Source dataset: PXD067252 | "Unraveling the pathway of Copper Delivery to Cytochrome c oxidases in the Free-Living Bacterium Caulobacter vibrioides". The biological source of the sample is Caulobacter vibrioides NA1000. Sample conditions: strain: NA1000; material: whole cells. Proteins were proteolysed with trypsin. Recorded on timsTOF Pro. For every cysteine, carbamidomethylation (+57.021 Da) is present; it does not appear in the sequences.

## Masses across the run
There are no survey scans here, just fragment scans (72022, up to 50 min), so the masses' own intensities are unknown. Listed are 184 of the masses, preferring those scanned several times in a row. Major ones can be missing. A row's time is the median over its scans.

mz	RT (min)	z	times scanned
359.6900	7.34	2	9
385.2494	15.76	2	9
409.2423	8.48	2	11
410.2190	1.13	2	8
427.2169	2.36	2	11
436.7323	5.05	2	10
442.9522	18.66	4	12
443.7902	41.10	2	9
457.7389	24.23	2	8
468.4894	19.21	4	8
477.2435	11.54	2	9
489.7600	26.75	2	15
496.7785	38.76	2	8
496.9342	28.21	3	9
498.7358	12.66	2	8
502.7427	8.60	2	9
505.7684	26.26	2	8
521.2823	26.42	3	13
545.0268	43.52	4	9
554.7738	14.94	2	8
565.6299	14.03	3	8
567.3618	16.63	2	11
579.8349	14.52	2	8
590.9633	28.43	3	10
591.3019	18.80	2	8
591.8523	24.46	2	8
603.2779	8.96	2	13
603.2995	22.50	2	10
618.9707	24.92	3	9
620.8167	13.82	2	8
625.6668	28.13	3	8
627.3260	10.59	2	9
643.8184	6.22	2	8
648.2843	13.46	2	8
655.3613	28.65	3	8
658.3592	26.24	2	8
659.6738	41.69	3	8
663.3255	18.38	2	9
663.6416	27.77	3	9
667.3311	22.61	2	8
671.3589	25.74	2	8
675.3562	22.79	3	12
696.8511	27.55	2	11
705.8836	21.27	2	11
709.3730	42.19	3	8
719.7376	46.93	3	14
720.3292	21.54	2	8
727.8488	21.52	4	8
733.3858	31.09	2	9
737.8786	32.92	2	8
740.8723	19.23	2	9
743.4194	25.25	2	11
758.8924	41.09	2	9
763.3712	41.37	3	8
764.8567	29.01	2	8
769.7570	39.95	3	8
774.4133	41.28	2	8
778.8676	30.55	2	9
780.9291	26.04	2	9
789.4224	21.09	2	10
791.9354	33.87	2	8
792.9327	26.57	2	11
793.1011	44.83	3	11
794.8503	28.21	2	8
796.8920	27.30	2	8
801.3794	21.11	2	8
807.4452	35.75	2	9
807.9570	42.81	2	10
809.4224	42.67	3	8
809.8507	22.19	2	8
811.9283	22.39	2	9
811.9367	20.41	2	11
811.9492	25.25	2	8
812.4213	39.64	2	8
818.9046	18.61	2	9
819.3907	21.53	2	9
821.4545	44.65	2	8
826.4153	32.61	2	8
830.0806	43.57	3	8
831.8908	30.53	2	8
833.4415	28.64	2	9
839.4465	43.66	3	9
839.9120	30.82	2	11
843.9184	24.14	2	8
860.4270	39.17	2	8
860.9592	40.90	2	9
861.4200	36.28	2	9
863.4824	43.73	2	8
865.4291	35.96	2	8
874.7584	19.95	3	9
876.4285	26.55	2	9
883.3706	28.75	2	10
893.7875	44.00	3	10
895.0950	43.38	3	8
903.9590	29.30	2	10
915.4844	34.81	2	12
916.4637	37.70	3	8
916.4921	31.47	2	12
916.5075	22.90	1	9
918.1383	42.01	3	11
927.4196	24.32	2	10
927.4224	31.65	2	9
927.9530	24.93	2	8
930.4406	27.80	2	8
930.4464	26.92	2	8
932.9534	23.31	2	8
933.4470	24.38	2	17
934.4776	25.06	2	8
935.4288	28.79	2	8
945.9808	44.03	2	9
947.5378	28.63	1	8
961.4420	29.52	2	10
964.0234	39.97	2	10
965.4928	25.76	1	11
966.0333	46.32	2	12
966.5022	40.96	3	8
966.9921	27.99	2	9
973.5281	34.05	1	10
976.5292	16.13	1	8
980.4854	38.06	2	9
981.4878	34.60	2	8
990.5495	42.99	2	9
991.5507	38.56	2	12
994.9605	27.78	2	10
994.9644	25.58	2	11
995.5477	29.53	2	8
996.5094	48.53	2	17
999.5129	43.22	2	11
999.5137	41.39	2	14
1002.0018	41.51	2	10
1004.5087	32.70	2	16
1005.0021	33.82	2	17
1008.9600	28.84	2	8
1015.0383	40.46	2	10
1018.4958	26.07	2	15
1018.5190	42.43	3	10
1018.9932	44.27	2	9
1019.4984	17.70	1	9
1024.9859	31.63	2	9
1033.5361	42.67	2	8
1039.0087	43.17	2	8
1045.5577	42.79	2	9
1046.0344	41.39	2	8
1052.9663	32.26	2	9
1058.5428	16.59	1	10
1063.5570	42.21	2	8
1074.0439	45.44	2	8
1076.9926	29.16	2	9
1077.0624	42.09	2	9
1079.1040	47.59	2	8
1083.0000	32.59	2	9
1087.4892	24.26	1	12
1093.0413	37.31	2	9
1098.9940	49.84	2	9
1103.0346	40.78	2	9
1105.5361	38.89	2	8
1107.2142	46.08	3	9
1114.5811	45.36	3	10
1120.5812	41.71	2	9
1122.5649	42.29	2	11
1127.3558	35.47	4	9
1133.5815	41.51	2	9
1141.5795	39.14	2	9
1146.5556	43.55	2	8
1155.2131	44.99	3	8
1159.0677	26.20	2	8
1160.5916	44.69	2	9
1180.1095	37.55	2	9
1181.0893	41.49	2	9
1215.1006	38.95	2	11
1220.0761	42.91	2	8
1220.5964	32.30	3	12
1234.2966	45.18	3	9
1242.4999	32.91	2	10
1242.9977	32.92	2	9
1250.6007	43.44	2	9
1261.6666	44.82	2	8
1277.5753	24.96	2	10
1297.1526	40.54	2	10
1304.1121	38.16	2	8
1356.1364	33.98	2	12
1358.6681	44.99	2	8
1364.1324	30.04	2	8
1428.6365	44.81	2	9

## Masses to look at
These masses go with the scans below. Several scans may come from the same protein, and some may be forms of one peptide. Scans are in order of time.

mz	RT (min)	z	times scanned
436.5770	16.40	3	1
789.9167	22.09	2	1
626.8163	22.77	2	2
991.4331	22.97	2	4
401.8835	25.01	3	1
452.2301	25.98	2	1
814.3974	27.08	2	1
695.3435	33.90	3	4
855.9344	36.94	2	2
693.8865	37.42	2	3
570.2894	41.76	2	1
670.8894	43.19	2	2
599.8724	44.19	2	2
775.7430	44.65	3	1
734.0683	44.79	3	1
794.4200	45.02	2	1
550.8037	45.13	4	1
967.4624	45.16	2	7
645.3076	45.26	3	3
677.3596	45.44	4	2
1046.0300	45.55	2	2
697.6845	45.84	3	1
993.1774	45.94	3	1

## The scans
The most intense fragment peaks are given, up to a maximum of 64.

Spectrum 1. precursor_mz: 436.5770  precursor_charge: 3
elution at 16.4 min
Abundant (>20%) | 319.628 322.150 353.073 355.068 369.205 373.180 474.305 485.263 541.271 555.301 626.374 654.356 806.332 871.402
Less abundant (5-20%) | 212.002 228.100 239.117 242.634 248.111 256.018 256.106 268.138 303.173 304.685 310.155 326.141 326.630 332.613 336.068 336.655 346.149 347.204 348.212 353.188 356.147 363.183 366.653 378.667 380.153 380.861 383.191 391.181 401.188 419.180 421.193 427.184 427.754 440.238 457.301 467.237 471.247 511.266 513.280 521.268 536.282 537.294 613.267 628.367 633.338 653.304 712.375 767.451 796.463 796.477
Fragment annotation: 242.634 (y(4)^2); 347.204 (y(3)); 373.180 (b(3)); 467.237 (y(4)-17); 513.280 (a(5)); 537.294 (y(5)-18); 541.271 (b(5)); 555.301 (y(5)); 654.356 (b(6)); 767.451 (y(7))
Sequences that fit: {"TRDPALVAHTAR": "very strong"}
Source protein: Conserved hypothetical membrane protein (CCNA_02992, A0A0H3CB56)

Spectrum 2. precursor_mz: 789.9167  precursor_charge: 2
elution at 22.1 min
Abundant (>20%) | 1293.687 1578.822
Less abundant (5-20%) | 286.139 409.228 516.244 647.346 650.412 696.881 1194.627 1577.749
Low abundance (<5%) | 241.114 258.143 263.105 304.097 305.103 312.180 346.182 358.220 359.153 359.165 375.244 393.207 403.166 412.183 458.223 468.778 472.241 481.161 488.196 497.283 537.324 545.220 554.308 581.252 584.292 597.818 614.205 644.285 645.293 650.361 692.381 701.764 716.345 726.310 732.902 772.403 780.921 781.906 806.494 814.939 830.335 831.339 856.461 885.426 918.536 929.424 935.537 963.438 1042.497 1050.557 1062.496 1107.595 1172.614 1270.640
Fragment annotation: 258.143 (a(3)); 286.139 (b(3)); 312.180 (y(2)); 359.153 (internal-VSGD); 409.228 (y(3)); 472.241 (b(5)); 537.324 (y(4)); 554.308 (y(10)^2); 597.818 (y(11)^2); 644.285 (b(7)); 647.346 (y(12)^2); 650.412 (y(5)); 696.881 (y(13)^2); 780.921 (parent-18^2); 806.494 (y(7)); 929.424 (b(10)); 935.537 (y(8)); 1042.497 (b(11)); 1050.557 (y(9)); 1107.595 (y(10)); 1194.627 (y(11)); 1293.687 (y(12)); 1578.822 (parent)
Sequences that fit: {"DAVVSGDEGVIKPHR": "very strong"}
Source protein: Haloacid dehalogenase superfamily, subfamily IA (CCNA_03429, A0A0H3CEW8)
Likely also present: DGMVIVDQHAAHER/2 at m/z 789.38, with 304.097 (b(3)); 403.166 (b(4)); 516.244 (b(5)); 963.438 (y(8))

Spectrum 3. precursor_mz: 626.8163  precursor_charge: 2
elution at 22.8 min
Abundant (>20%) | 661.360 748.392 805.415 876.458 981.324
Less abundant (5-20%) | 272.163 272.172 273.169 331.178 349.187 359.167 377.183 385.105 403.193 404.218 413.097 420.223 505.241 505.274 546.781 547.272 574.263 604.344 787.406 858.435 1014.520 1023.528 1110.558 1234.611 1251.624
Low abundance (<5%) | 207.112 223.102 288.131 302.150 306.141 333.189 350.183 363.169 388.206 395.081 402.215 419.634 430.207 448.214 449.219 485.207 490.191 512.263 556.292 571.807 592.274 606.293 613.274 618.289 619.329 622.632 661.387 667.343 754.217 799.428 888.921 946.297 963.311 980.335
Fragment annotation: 333.189 (y(3)); 430.207 (y(4)-18); 448.214 (y(4)); 505.241 (y(5)); 748.392 (b(6)); 787.406 (b(7)-18); 805.415 (b(7))
Sequences that fit: {"TYVERVGDASR": "moderate"}
Source protein: histidine kinase (B7Z12_14025, A0A258D158), if the peptide is right

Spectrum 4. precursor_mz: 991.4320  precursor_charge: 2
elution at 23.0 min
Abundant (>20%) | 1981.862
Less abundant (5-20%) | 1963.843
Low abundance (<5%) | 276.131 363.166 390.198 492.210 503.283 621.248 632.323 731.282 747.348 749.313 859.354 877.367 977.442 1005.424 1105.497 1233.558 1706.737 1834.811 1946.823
Fragment annotation: 276.131 (b(2)); 363.166 (b(3)); 390.198 (y(3)); 492.210 (b(4)); 503.283 (y(4)); 621.248 (b(5)); 632.323 (y(5)); 747.348 (y(6)); 749.313 (b(6)); 859.354 (b(7)-18); 877.367 (b(7)); 977.442 (y(8)); 1005.424 (b(8)); 1105.497 (y(9)); 1233.558 (y(10)); 1706.737 (y(14)); 1834.811 (y(15)); 1981.862 (parent)
Sequences that fit: {"FQSEEQQQTEDELQDK": "very strong"}
Source protein: Beta-casein (CSN2, P02666, Bos taurus), a common contaminant

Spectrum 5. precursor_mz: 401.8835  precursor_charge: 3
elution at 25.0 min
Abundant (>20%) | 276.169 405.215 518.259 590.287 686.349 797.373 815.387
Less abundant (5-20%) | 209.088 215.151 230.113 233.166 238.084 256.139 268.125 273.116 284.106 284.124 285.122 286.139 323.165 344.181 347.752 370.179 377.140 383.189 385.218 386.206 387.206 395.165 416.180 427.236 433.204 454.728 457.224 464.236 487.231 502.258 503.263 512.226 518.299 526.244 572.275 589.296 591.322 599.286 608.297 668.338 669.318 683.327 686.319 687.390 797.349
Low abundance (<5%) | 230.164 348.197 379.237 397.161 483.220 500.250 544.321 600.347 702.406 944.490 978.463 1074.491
Fragment annotation: 233.166 (a(2)); 276.169 (internal-FK); 284.124 (internal-PAD); 385.218 (y(3)-18); 386.206 (y(3)-17); 387.206 (internal-FKE-18); 405.215 (internal-FKE); 500.250 (y(4)-18); 518.259 (y(4)); 518.299 (b(4)); 572.275 (y(5)-17); 589.296 (y(5)); 668.338 (y(6)-18); 669.318 (y(6)-17); 686.349 (y(6)); 815.387 (y(7))
Sequences that fit: {"IFKEPADLDR": "strong"}
Source protein: Haloacid dehalogenase superfamily, subfamily IA (CCNA_03429, A0A0H3CEW8)

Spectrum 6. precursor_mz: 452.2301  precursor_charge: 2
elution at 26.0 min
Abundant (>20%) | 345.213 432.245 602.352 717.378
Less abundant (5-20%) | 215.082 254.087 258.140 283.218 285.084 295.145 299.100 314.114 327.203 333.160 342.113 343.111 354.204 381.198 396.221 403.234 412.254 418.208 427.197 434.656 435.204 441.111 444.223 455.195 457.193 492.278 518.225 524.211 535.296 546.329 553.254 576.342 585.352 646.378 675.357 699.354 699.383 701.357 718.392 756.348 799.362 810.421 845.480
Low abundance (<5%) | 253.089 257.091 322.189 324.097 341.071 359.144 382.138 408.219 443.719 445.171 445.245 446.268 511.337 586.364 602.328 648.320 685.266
Fragment annotation: 327.203 (y(3)-18); 345.213 (y(3)); 432.245 (y(4)); 443.719 (parent-17^2); 602.352 (y(6)); 699.354 (y(7)-18); 717.378 (y(7))
Sequences that fit: {"WDGLSPTK": "very strong"}
Source protein: Superoxide dismutase (CCNA_03672, A0A0H3CDZ7)

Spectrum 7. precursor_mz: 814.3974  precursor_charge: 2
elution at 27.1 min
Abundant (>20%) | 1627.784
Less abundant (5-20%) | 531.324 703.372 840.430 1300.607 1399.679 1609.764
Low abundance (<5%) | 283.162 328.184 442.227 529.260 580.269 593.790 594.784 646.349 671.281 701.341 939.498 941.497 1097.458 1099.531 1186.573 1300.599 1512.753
Fragment annotation: 328.184 (b(3)); 442.227 (b(4)); 529.260 (b(5)); 531.324 (y(5)); 593.790 (y(11)^2); 646.349 (y(6)); 671.281 (b(6)-18); 703.372 (y(7)); 840.430 (y(8)); 939.498 (y(9)); 1097.458 (b(10)); 1099.531 (y(10)); 1186.573 (y(11)); 1300.607 (y(12)); 1399.679 (y(13)); 1512.753 (y(14)); 1627.784 (parent)
Sequences that fit: {"DLVNSCVHGDATLAR": "very strong"}
Source protein: Triphosphate tunnel metalloenzyme family protein (CCNA_03637, A0A0H3CDM4)

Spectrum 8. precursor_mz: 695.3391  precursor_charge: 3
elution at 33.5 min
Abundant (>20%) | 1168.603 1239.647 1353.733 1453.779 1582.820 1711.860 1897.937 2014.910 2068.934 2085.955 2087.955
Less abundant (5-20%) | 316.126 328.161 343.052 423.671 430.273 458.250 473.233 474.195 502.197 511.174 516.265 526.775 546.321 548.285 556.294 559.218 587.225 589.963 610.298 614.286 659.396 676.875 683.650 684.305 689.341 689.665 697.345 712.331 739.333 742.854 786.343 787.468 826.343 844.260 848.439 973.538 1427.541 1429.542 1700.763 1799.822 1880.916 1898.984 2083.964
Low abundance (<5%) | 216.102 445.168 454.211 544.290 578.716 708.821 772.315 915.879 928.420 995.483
Fragment annotation: 430.273 (y(4)); 474.195 (a(4)); 502.197 (b(4)); 556.294 (y(10)^2); 676.875 (y(13)^2); 689.341 (parent-18^3); 689.665 (parent-17^3); 1168.603 (y(11)); 1239.647 (y(12)); 1453.779 (y(14)); 1582.820 (y(15)); 1711.860 (y(16)); 1880.916 (y(17)-17); 1897.937 (y(17))
Sequences that fit: {"GEWEETIAGPTPDRDALAR": "very strong"}
Source protein: Triphosphate tunnel metalloenzyme family protein (CCNA_03637, A0A0H3CDM4)

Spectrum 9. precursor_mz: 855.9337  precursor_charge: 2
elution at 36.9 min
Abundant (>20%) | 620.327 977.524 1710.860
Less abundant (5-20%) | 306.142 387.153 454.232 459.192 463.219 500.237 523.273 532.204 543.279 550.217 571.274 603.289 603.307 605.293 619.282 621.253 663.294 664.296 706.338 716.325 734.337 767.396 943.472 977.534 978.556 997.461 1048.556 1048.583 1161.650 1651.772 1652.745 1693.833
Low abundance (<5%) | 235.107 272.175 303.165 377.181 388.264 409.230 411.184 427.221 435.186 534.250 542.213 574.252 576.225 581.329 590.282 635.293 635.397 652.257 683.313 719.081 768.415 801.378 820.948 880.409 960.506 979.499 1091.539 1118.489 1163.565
Fragment annotation: 235.107 (b(2)); 272.175 (y(2)); 306.142 (b(3)); 387.153 (internal-AAED); 409.230 (y(3)); 435.186 (b(4)); 523.273 (y(4)); 532.204 (b(5)-18); 550.217 (b(5)); 581.329 (y(10)^2); 603.307 (y(5)-17); 620.327 (y(5)); 663.294 (b(6)); 706.338 (a(7)); 716.325 (b(7)-18); 734.337 (b(7)); 767.396 (y(6)); 960.506 (y(8)-17); 977.534 (y(8)); 1048.556 (y(9)); 1091.539 (b(10)); 1161.650 (y(10)); 1710.860 (parent)
Sequences that fit: {"YAAEDLAPLFPNHPR": "very strong"}
Source protein: Triphosphate tunnel metalloenzyme family protein (CCNA_03637, A0A0H3CDM4)

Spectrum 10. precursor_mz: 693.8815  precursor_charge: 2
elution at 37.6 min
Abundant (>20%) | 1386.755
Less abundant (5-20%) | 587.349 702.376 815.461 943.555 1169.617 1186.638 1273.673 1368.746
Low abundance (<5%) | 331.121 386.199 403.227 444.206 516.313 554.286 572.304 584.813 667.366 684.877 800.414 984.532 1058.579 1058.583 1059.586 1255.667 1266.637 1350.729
Fragment annotation: 386.199 (y(3)-17); 403.227 (y(3)); 554.286 (b(5)-18); 572.304 (b(5)); 667.366 (b(6)-18); 684.877 (parent-18^2); 702.376 (y(6)); 815.461 (y(7)); 984.532 (b(9)); 1255.667 (y(11)-18); 1273.673 (y(11)); 1386.755 (parent)
Sequences that fit: {"IDETLIEVALDR": "moderate"}
Source protein: a variant or close relative of Triphosphate tunnel metalloenzyme family protein (CCNA_03637, A0A0H3CDM4), if the peptide is right

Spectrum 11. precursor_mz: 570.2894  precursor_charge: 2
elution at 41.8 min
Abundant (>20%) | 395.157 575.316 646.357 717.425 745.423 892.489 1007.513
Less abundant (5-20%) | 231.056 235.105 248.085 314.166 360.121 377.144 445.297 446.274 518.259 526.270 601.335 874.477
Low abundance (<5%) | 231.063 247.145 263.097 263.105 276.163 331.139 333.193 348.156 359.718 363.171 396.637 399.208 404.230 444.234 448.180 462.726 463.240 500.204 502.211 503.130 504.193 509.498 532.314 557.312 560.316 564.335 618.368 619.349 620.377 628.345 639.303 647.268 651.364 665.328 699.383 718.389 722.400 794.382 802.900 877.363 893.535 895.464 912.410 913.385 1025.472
Fragment annotation: 231.063 (y(2)-17); 247.145 (internal-VF); 248.085 (y(2)); 333.193 (b(3)); 377.144 (y(3)-18); 395.157 (y(3)); 446.274 (b(4)); 557.312 (b(5)-18); 575.316 (b(5)); 628.345 (b(6)-18); 646.357 (b(6)); 717.425 (a(7)); 745.423 (b(7)); 874.477 (b(8)-18); 892.489 (b(8)); 1007.513 (b(9))
Sequences that fit: {"KGFLEAVFDN": "very strong"}
Source protein: Superoxide dismutase (CCNA_03672, A0A0H3CDZ7)

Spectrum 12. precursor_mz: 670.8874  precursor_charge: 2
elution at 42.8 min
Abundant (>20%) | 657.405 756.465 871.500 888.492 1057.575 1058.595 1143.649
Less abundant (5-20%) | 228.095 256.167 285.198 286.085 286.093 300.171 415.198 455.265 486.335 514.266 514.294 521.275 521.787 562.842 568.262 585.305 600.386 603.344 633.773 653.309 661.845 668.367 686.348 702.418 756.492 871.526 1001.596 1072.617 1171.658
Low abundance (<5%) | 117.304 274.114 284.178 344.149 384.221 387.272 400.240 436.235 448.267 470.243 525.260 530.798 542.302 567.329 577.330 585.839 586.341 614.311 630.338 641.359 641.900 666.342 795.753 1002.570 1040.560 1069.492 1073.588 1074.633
Fragment annotation: 300.171 (internal-LW); 387.272 (y(3)); 415.198 (internal-LWD); 486.335 (y(4)); 514.266 (internal-VLWD); 577.330 (y(10)-17^2); 585.305 (b(5)); 585.839 (y(10)^2); 586.341 (y(10)^2 isotope); 600.386 (y(5)); 657.405 (y(6)); 756.465 (y(7)); 871.500 (y(8)); 1040.560 (y(9)-17); 1057.575 (y(9))
Sequences that fit: {"AVLWDVGNVIVR": "very strong"}
Source protein: Haloacid dehalogenase superfamily, subfamily IA (CCNA_03429, A0A0H3CEW8)

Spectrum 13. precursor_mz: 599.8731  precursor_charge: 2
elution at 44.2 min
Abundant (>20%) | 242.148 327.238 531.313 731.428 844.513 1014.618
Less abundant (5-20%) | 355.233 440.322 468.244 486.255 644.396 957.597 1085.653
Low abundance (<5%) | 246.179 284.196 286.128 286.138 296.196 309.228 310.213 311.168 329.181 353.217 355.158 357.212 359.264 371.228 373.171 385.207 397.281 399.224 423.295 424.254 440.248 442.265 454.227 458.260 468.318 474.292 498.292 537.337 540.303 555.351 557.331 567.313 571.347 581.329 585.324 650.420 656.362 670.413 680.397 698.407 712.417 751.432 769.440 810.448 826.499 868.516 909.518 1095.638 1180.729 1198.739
Fragment annotation: 242.148 (b(3)); 246.179 (y(2)); 284.196 (internal-GII); 286.138 (internal-IGD); 327.238 (a(4)); 355.233 (b(4)); 357.212 (y(7)-18^2); 359.264 (y(3)); 371.228 (internal-GIIS); 373.171 (internal-SIGD); 385.207 (internal-GDLV); 399.224 (internal-IGDL); 440.322 (a(5)); 468.318 (b(5)); 474.292 (y(4)); 531.313 (y(5)); 537.337 (b(6)-18); 555.351 (b(6)); 644.396 (y(6)); 650.420 (b(7)-18); 731.428 (y(7)); 826.499 (y(8)-18); 844.513 (y(8)); 957.597 (y(9)); 1014.618 (y(10)); 1085.653 (y(11)); 1198.739 (parent)
Sequences that fit: {"LAGIISIGDLVK": "very strong"}
Source protein: CBS domain containing protein (CCNA_02709, A0A0H3CBA0)

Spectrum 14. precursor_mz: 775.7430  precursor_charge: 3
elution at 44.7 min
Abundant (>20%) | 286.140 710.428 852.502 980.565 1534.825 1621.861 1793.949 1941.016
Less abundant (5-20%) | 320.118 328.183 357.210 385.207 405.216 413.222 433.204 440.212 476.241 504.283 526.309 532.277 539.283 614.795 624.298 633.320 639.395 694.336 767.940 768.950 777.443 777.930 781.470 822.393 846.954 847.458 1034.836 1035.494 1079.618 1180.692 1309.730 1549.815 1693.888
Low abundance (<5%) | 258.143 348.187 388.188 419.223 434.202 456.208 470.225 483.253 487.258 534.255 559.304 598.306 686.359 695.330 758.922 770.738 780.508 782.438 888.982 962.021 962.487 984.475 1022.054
Fragment annotation: 258.143 (a(3)); 286.140 (b(3)); 328.183 (internal-DLV); 385.207 (b(4)); 413.222 (y(3)); 456.208 (internal-PQET); 504.283 (a(5)); 526.309 (y(4)); 532.277 (b(5)); 633.320 (b(6)); 639.395 (y(5)); 686.359 (b(7)-18); 710.428 (y(6)); 758.922 (y(15)-18^2); 781.470 (y(7)); 846.954 (y(17)^2); 847.458 (y(17)^2 isotope); 852.502 (y(8)); 962.021 (y(19)-18^2); 962.487 (y(19)-17^2); 980.565 (y(10)); 1079.618 (y(11)); 1180.692 (y(12)); 1309.730 (y(13)); 1534.825 (y(15)); 1621.861 (y(16)); 1793.949 (y(18)); 1941.016 (y(19))
Sequences that fit: {"GDLVFTASPQETVGAAAALLHTR": "very strong"}
Source protein: CBS domain containing protein (CCNA_02709, A0A0H3CBA0)

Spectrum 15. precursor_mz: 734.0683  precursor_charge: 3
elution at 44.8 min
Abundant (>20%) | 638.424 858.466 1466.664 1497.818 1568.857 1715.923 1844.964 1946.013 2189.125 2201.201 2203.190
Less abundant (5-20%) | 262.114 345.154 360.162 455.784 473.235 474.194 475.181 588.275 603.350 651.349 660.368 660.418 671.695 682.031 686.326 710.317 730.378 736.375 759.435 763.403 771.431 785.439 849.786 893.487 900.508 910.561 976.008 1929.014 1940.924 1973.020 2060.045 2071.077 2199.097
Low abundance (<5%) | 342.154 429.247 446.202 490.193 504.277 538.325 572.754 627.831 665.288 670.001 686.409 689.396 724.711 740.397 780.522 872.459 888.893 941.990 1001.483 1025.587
Fragment annotation: 473.235 (y(4)-17); 603.350 (y(5)); 627.831 (b(12)-17^2); 651.349 (y(12)^2); 660.368 (y(6)); 759.435 (y(7)); 1497.818 (y(14)-18); 1844.964 (y(17)); 1973.020 (y(19))
Sequences that fit: {"KVGAMVVVDDKEAVVGIVSER": "strong"}
Source protein: CBS domain containing protein (CCNA_02709, A0A0H3CBA0)

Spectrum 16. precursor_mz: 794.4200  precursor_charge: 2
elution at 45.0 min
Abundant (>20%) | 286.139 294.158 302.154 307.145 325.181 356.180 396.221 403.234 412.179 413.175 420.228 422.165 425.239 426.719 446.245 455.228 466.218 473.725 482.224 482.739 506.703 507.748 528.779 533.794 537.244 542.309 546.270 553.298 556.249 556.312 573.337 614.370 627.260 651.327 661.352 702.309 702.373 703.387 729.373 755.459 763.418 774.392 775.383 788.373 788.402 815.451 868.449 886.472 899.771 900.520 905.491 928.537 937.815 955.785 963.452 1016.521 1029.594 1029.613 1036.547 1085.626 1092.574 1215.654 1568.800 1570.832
Fragment annotation: 302.154 (b(3)); 403.234 (y(3)); 556.312 (y(5)-17); 573.337 (y(5)); 702.373 (y(6)); 815.451 (y(7)); 868.449 (b(9)-18); 886.472 (b(9)); 928.537 (y(8)); 1029.594 (y(9)); 1215.654 (y(11))
Sequences that fit: {"MVAAGETLIEVALDR": "very strong"}
Source protein: Triphosphate tunnel metalloenzyme family protein (CCNA_03637, A0A0H3CDM4)

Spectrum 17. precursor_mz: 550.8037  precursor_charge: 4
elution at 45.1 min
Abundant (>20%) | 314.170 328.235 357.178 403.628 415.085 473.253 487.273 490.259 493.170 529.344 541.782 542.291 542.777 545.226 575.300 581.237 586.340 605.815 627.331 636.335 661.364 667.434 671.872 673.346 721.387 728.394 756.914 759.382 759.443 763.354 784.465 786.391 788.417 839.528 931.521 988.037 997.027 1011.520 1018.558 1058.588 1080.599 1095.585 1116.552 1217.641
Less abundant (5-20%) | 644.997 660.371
Fragment annotation: 314.170 (internal-VVD); 487.273 (b(5)); 490.259 (y(4)); 586.340 (b(6)); 627.331 (b(12)-18^2); 636.335 (b(12)^2); 660.371 (y(6)); 721.387 (b(14)^2); 759.443 (y(7)); 784.465 (b(8)); 1058.588 (y(10))
Sequences that fit: {"KVGAMVVVDDKEAVVGIVSER": "strong"}
Source protein: CBS domain containing protein (CCNA_02709, A0A0H3CBA0)

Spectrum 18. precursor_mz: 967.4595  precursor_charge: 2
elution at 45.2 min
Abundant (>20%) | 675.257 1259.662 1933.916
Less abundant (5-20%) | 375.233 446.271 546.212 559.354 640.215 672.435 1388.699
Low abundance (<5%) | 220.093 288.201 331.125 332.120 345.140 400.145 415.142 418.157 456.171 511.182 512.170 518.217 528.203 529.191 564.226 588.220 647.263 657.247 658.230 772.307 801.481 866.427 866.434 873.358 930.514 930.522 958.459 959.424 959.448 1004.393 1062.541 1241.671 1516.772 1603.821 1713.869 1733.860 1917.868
Fragment annotation: 288.201 (y(2)); 331.125 (b(3)); 345.140 (internal-SQE); 375.233 (y(3)); 400.145 (b(4)-18); 418.157 (b(4)); 446.271 (y(4)); 518.217 (a(5)); 528.203 (b(5)-18); 529.191 (b(5)-17); 546.212 (b(5)); 559.354 (y(5)); 647.263 (a(6)); 657.247 (b(6)-18); 658.230 (b(6)-17); 672.435 (y(6)); 675.257 (b(6)); 772.307 (b(7)); 801.481 (y(7)); 866.434 (y(15)^2); 873.358 (b(8)); 930.522 (y(8)); 958.459 (parent-18^2); 1004.393 (b(9)); 1259.662 (y(11)); 1388.699 (y(12)); 1516.772 (y(13)); 1933.916 (parent)
Sequences that fit: {"SDQSQEPTMEEILASIR": "very strong"}
Source protein: Pole-organizing protein popZ (popZ, A0A0H3C7Y4)

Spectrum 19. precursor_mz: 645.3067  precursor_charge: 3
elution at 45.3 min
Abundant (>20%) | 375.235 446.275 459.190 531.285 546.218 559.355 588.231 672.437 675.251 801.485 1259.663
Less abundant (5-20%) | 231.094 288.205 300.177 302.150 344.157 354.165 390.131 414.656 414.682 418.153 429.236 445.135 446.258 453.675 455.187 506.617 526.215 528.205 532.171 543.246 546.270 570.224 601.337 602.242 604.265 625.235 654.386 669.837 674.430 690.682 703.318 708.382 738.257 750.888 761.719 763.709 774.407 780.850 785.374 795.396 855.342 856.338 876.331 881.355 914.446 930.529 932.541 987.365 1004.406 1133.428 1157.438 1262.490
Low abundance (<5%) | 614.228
The same neutral mass as scan 18, in a different charge state and at about the same time. The peaks in common include scan 18's y(2), y(3), y(4), y(5), y(6), y(7), y(8) and y(11).
Fragment annotation: 288.205 (y(2)); 344.157 (internal-QSQ); 375.235 (y(3)); 390.131 (internal-MEE); 418.153 (b(4)); 446.275 (y(4)); 459.190 (internal-EPTM); 528.205 (b(5)-18); 531.285 (y(9)^2); 546.218 (b(5)); 559.355 (y(5)); 588.231 (internal-PTMEE); 672.437 (y(6)); 675.251 (b(6)); 801.485 (y(7)); 855.342 (b(8)-18); 856.338 (b(8)-17); 930.529 (y(8)); 987.365 (b(9)-17); 1004.406 (b(9)); 1133.428 (b(10)); 1259.663 (y(11)); 1262.490 (b(11))
Sequences that fit: {"SDQSQEPTMEEILASIR": "very strong"}
Source protein: Pole-organizing protein popZ (popZ, A0A0H3C7Y4)

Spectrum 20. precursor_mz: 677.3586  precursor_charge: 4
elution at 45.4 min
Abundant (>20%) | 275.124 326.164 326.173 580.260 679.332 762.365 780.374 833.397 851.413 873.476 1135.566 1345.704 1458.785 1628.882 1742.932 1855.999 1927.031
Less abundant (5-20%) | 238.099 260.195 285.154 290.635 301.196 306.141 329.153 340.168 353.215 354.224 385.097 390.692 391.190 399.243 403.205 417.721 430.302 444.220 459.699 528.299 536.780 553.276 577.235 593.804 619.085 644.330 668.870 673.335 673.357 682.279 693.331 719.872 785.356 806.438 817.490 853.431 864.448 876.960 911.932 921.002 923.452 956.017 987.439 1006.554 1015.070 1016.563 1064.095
Fragment annotation: 260.195 (y(2)); 275.124 (b(2)); 285.154 (internal-LNG); 290.635 (b(5)^2); 340.168 (b(6)^2); 390.692 (b(7)^2); 430.302 (y(4)); 580.260 (b(5)); 673.357 (y(13)^2); 679.332 (b(6)); 762.365 (b(7)-18); 780.374 (b(7)); 806.438 (y(16)-17^2); 833.397 (b(8)-18); 851.413 (b(8)); 1064.095 (y(21)^2); 1135.566 (b(11)); 1345.704 (y(13)); 1458.785 (y(14)); 1628.882 (y(16)); 1742.932 (y(17)); 1855.999 (y(18)); 1927.031 (y(19))
Sequences that fit: {"HHAAYVTALNGLLNGDDKGSLEAVIK": "strong"}
Source protein: Superoxide dismutase (CCNA_03672, A0A0H3CDZ7)

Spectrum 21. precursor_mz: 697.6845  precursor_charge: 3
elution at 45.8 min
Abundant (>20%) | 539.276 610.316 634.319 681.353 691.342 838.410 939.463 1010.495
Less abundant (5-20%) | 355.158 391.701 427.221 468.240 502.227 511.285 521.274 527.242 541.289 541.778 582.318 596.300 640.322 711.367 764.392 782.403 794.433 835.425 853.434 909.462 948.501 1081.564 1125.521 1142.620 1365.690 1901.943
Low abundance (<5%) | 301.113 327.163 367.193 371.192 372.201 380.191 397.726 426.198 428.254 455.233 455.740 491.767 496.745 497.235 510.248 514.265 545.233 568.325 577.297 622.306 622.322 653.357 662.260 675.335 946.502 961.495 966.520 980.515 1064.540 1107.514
Fragment annotation: 327.163 (b(4)); 355.158 (internal-PGAE); 371.192 (internal-GAEL); 380.191 (b(5)-18); 428.254 (y(4)-18); 468.240 (internal-PGAEL); 496.745 (y(10)-18^2); 497.235 (y(10)-17^2); 527.242 (b(6)); 577.297 (y(5)); 622.322 (b(7)-18); 634.319 (y(6)); 640.322 (b(7)); 691.342 (y(7)); 711.367 (b(8)); 764.392 (b(9)-18); 782.403 (b(9)); 835.425 (b(10)-18); 838.410 (y(8)); 853.434 (b(10)); 939.463 (y(9)); 948.501 (b(11)-18); 966.520 (b(11)); 1010.495 (y(10)); 1081.564 (b(12)); 1107.514 (y(11)-18); 1125.521 (y(11)); 1901.943 (y(20)-17)
Sequences that fit: {"TAPGAELAAAIDATFGGMDALK": "very strong"}
Source protein: Superoxide dismutase (CCNA_03672, A0A0H3CDZ7)

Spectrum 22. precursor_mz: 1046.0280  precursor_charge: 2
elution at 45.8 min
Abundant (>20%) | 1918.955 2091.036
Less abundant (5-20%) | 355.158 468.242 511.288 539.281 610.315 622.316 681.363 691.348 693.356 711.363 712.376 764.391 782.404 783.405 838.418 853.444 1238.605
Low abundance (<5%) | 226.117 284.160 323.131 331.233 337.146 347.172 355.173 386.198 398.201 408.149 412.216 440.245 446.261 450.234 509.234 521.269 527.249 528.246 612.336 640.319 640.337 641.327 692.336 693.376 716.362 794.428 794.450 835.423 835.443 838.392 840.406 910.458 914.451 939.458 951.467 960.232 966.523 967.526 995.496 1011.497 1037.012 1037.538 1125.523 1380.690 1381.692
Same neutral mass as scan 21, in a different charge state and at about the same time. Shared peaks include that scan's b(8), b(9), b(10), b(11), y(7), y(8), y(9) and y(11).
Fragment annotation: 226.117 (internal-APG); 331.233 (y(3)); 355.158 (internal-PGAE); 398.201 (b(5)); 446.261 (y(4)); 468.242 (internal-PGAEL); 509.234 (b(6)-18); 527.249 (b(6)); 539.281 (internal-PGAELA); 612.336 (a(7)); 622.316 (b(7)-18); 640.337 (b(7)); 691.348 (y(7)); 693.356 (b(8)-18); 711.363 (b(8)); 764.391 (b(9)-18); 782.404 (b(9)); 835.423 (b(10)-18); 838.418 (y(8)); 853.444 (b(10)); 939.458 (y(9)); 951.467 (y(20)-17^2); 966.523 (b(11)); 995.496 (y(21)^2); 1037.012 (parent-18^2); 1125.523 (y(11)); 1238.605 (y(12)); 1380.690 (y(14)); 1381.692 (y(14) isotope); 1918.955 (y(20)); 2091.036 (parent)
Sequences that fit: {"TAPGAELAAAIDATFGGMDALK": "very strong"}
Source protein: Superoxide dismutase (CCNA_03672, A0A0H3CDZ7)

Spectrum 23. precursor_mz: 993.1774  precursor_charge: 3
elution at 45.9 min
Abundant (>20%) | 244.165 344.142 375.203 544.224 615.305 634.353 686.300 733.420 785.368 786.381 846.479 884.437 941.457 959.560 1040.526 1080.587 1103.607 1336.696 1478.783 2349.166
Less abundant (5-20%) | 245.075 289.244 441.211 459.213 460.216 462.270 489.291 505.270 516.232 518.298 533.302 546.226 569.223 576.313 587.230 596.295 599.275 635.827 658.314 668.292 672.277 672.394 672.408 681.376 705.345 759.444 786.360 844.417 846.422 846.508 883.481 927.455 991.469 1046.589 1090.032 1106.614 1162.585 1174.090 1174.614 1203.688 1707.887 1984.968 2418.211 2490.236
Fragment annotation: 244.165 (y(2)); 245.075 (b(2)); 344.142 (b(3)); 375.203 (y(3)); 516.232 (a(5)); 544.224 (b(5)); 672.277 (b(6)); 672.408 (y(6)); 759.444 (y(7)); 785.368 (b(7)); 846.479 (y(8)); 884.437 (b(8)); 941.457 (b(9)); 959.560 (y(9)); 1040.526 (b(10)); 1046.589 (y(10)); 1103.607 (y(11)); 2490.236 (b(27))
Sequences that fit: {"DEVAEQLVGVSAASAAASAFGSLSSALLMPK": "very strong"}
Source protein: Pole-organizing protein popZ (popZ, A0A0H3C7Y4)

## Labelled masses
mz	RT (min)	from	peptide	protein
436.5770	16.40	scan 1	TRDPALVAHTAR	Conserved hypothetical membrane protein (A0A0H3CB56)
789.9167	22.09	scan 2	DAVVSGDEGVIKPHR	Haloacid dehalogenase superfamily, subfamily IA (A0A0H3CEW8)
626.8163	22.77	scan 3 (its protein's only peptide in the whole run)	TYVERVGDASR (uncertain)	histidine kinase (A0A258D158), if the peptide is right (rests on one peptide)
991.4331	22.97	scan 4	FQSEEQQQTEDELQDK	CSN2 of Bos taurus, a contaminant
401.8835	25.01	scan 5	IFKEPADLDR	Haloacid dehalogenase superfamily, subfamily IA (A0A0H3CEW8)
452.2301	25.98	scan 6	WDGLSPTK	Superoxide dismutase (A0A0H3CDZ7)
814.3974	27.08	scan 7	DLVNSCVHGDATLAR	Triphosphate tunnel metalloenzyme family protein (A0A0H3CDM4)
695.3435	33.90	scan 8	GEWEETIAGPTPDRDALAR	Triphosphate tunnel metalloenzyme family protein (A0A0H3CDM4)
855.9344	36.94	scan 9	YAAEDLAPLFPNHPR	Triphosphate tunnel metalloenzyme family protein (A0A0H3CDM4)
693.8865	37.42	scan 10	IDETLIEVALDR (uncertain)	a variant or close relative of Triphosphate tunnel metalloenzyme family protein (A0A0H3CDM4), if the peptide is right
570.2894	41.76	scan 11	KGFLEAVFDN	Superoxide dismutase (A0A0H3CDZ7)
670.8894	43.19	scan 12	AVLWDVGNVIVR	Haloacid dehalogenase superfamily, subfamily IA (A0A0H3CEW8)
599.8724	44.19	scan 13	LAGIISIGDLVK	CBS domain containing protein (A0A0H3CBA0)
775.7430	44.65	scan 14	GDLVFTASPQETVGAAAALLHTR	CBS domain containing protein (A0A0H3CBA0)
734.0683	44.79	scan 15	KVGAMVVVDDKEAVVGIVSER	CBS domain containing protein (A0A0H3CBA0)
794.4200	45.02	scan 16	MVAAGETLIEVALDR	Triphosphate tunnel metalloenzyme family protein (A0A0H3CDM4)
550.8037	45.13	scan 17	KVGAMVVVDDKEAVVGIVSER	CBS domain containing protein (A0A0H3CBA0)
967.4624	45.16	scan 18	SDQSQEPTMEEILASIR	popZ
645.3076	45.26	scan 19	SDQSQEPTMEEILASIR	popZ
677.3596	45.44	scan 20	HHAAYVTALNGLLNGDDKGSLEAVIK	Superoxide dismutase (A0A0H3CDZ7)
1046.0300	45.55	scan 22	TAPGAELAAAIDATFGGMDALK	Superoxide dismutase (A0A0H3CDZ7)
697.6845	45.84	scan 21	TAPGAELAAAIDATFGGMDALK	Superoxide dismutase (A0A0H3CDZ7)
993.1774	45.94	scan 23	DEVAEQLVGVSAASAAASAFGSLSSALLMPK	popZ

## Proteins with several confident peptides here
- Scans 2, 5 and 12: 3 peptides of Haloacid dehalogenase superfamily, subfamily IA (CCNA_03429, A0A0H3CEW8). These scans cover residues 8-19, 29-38 and 135-149 of its 205 residues.
- Scans 6, 11, 20, 21 and 22: 4 peptides of Superoxide dismutase (CCNA_03672, A0A0H3CDZ7). These scans cover residues 31-56, 77-106 and 170-179 of its 206 residues.
- Scans 7, 8, 9 and 16: 4 peptides of Triphosphate tunnel metalloenzyme family protein (CCNA_03637, A0A0H3CDM4). These scans cover residues 94-112, 138-152, 422-436 and 463-477 of its 509 residues. Scan 10 may belong here too.
- Scans 13, 14, 15 and 17: 3 peptides of CBS domain containing protein (CCNA_02709, A0A0H3CBA0). These scans cover residues 11-54 and 112-123 of its 143 residues.
- Scans 18, 19 and 23: 2 peptides of Pole-organizing protein popZ (popZ, A0A0H3C7Y4). These scans cover residues 2-18 and 101-131 of its 177 residues.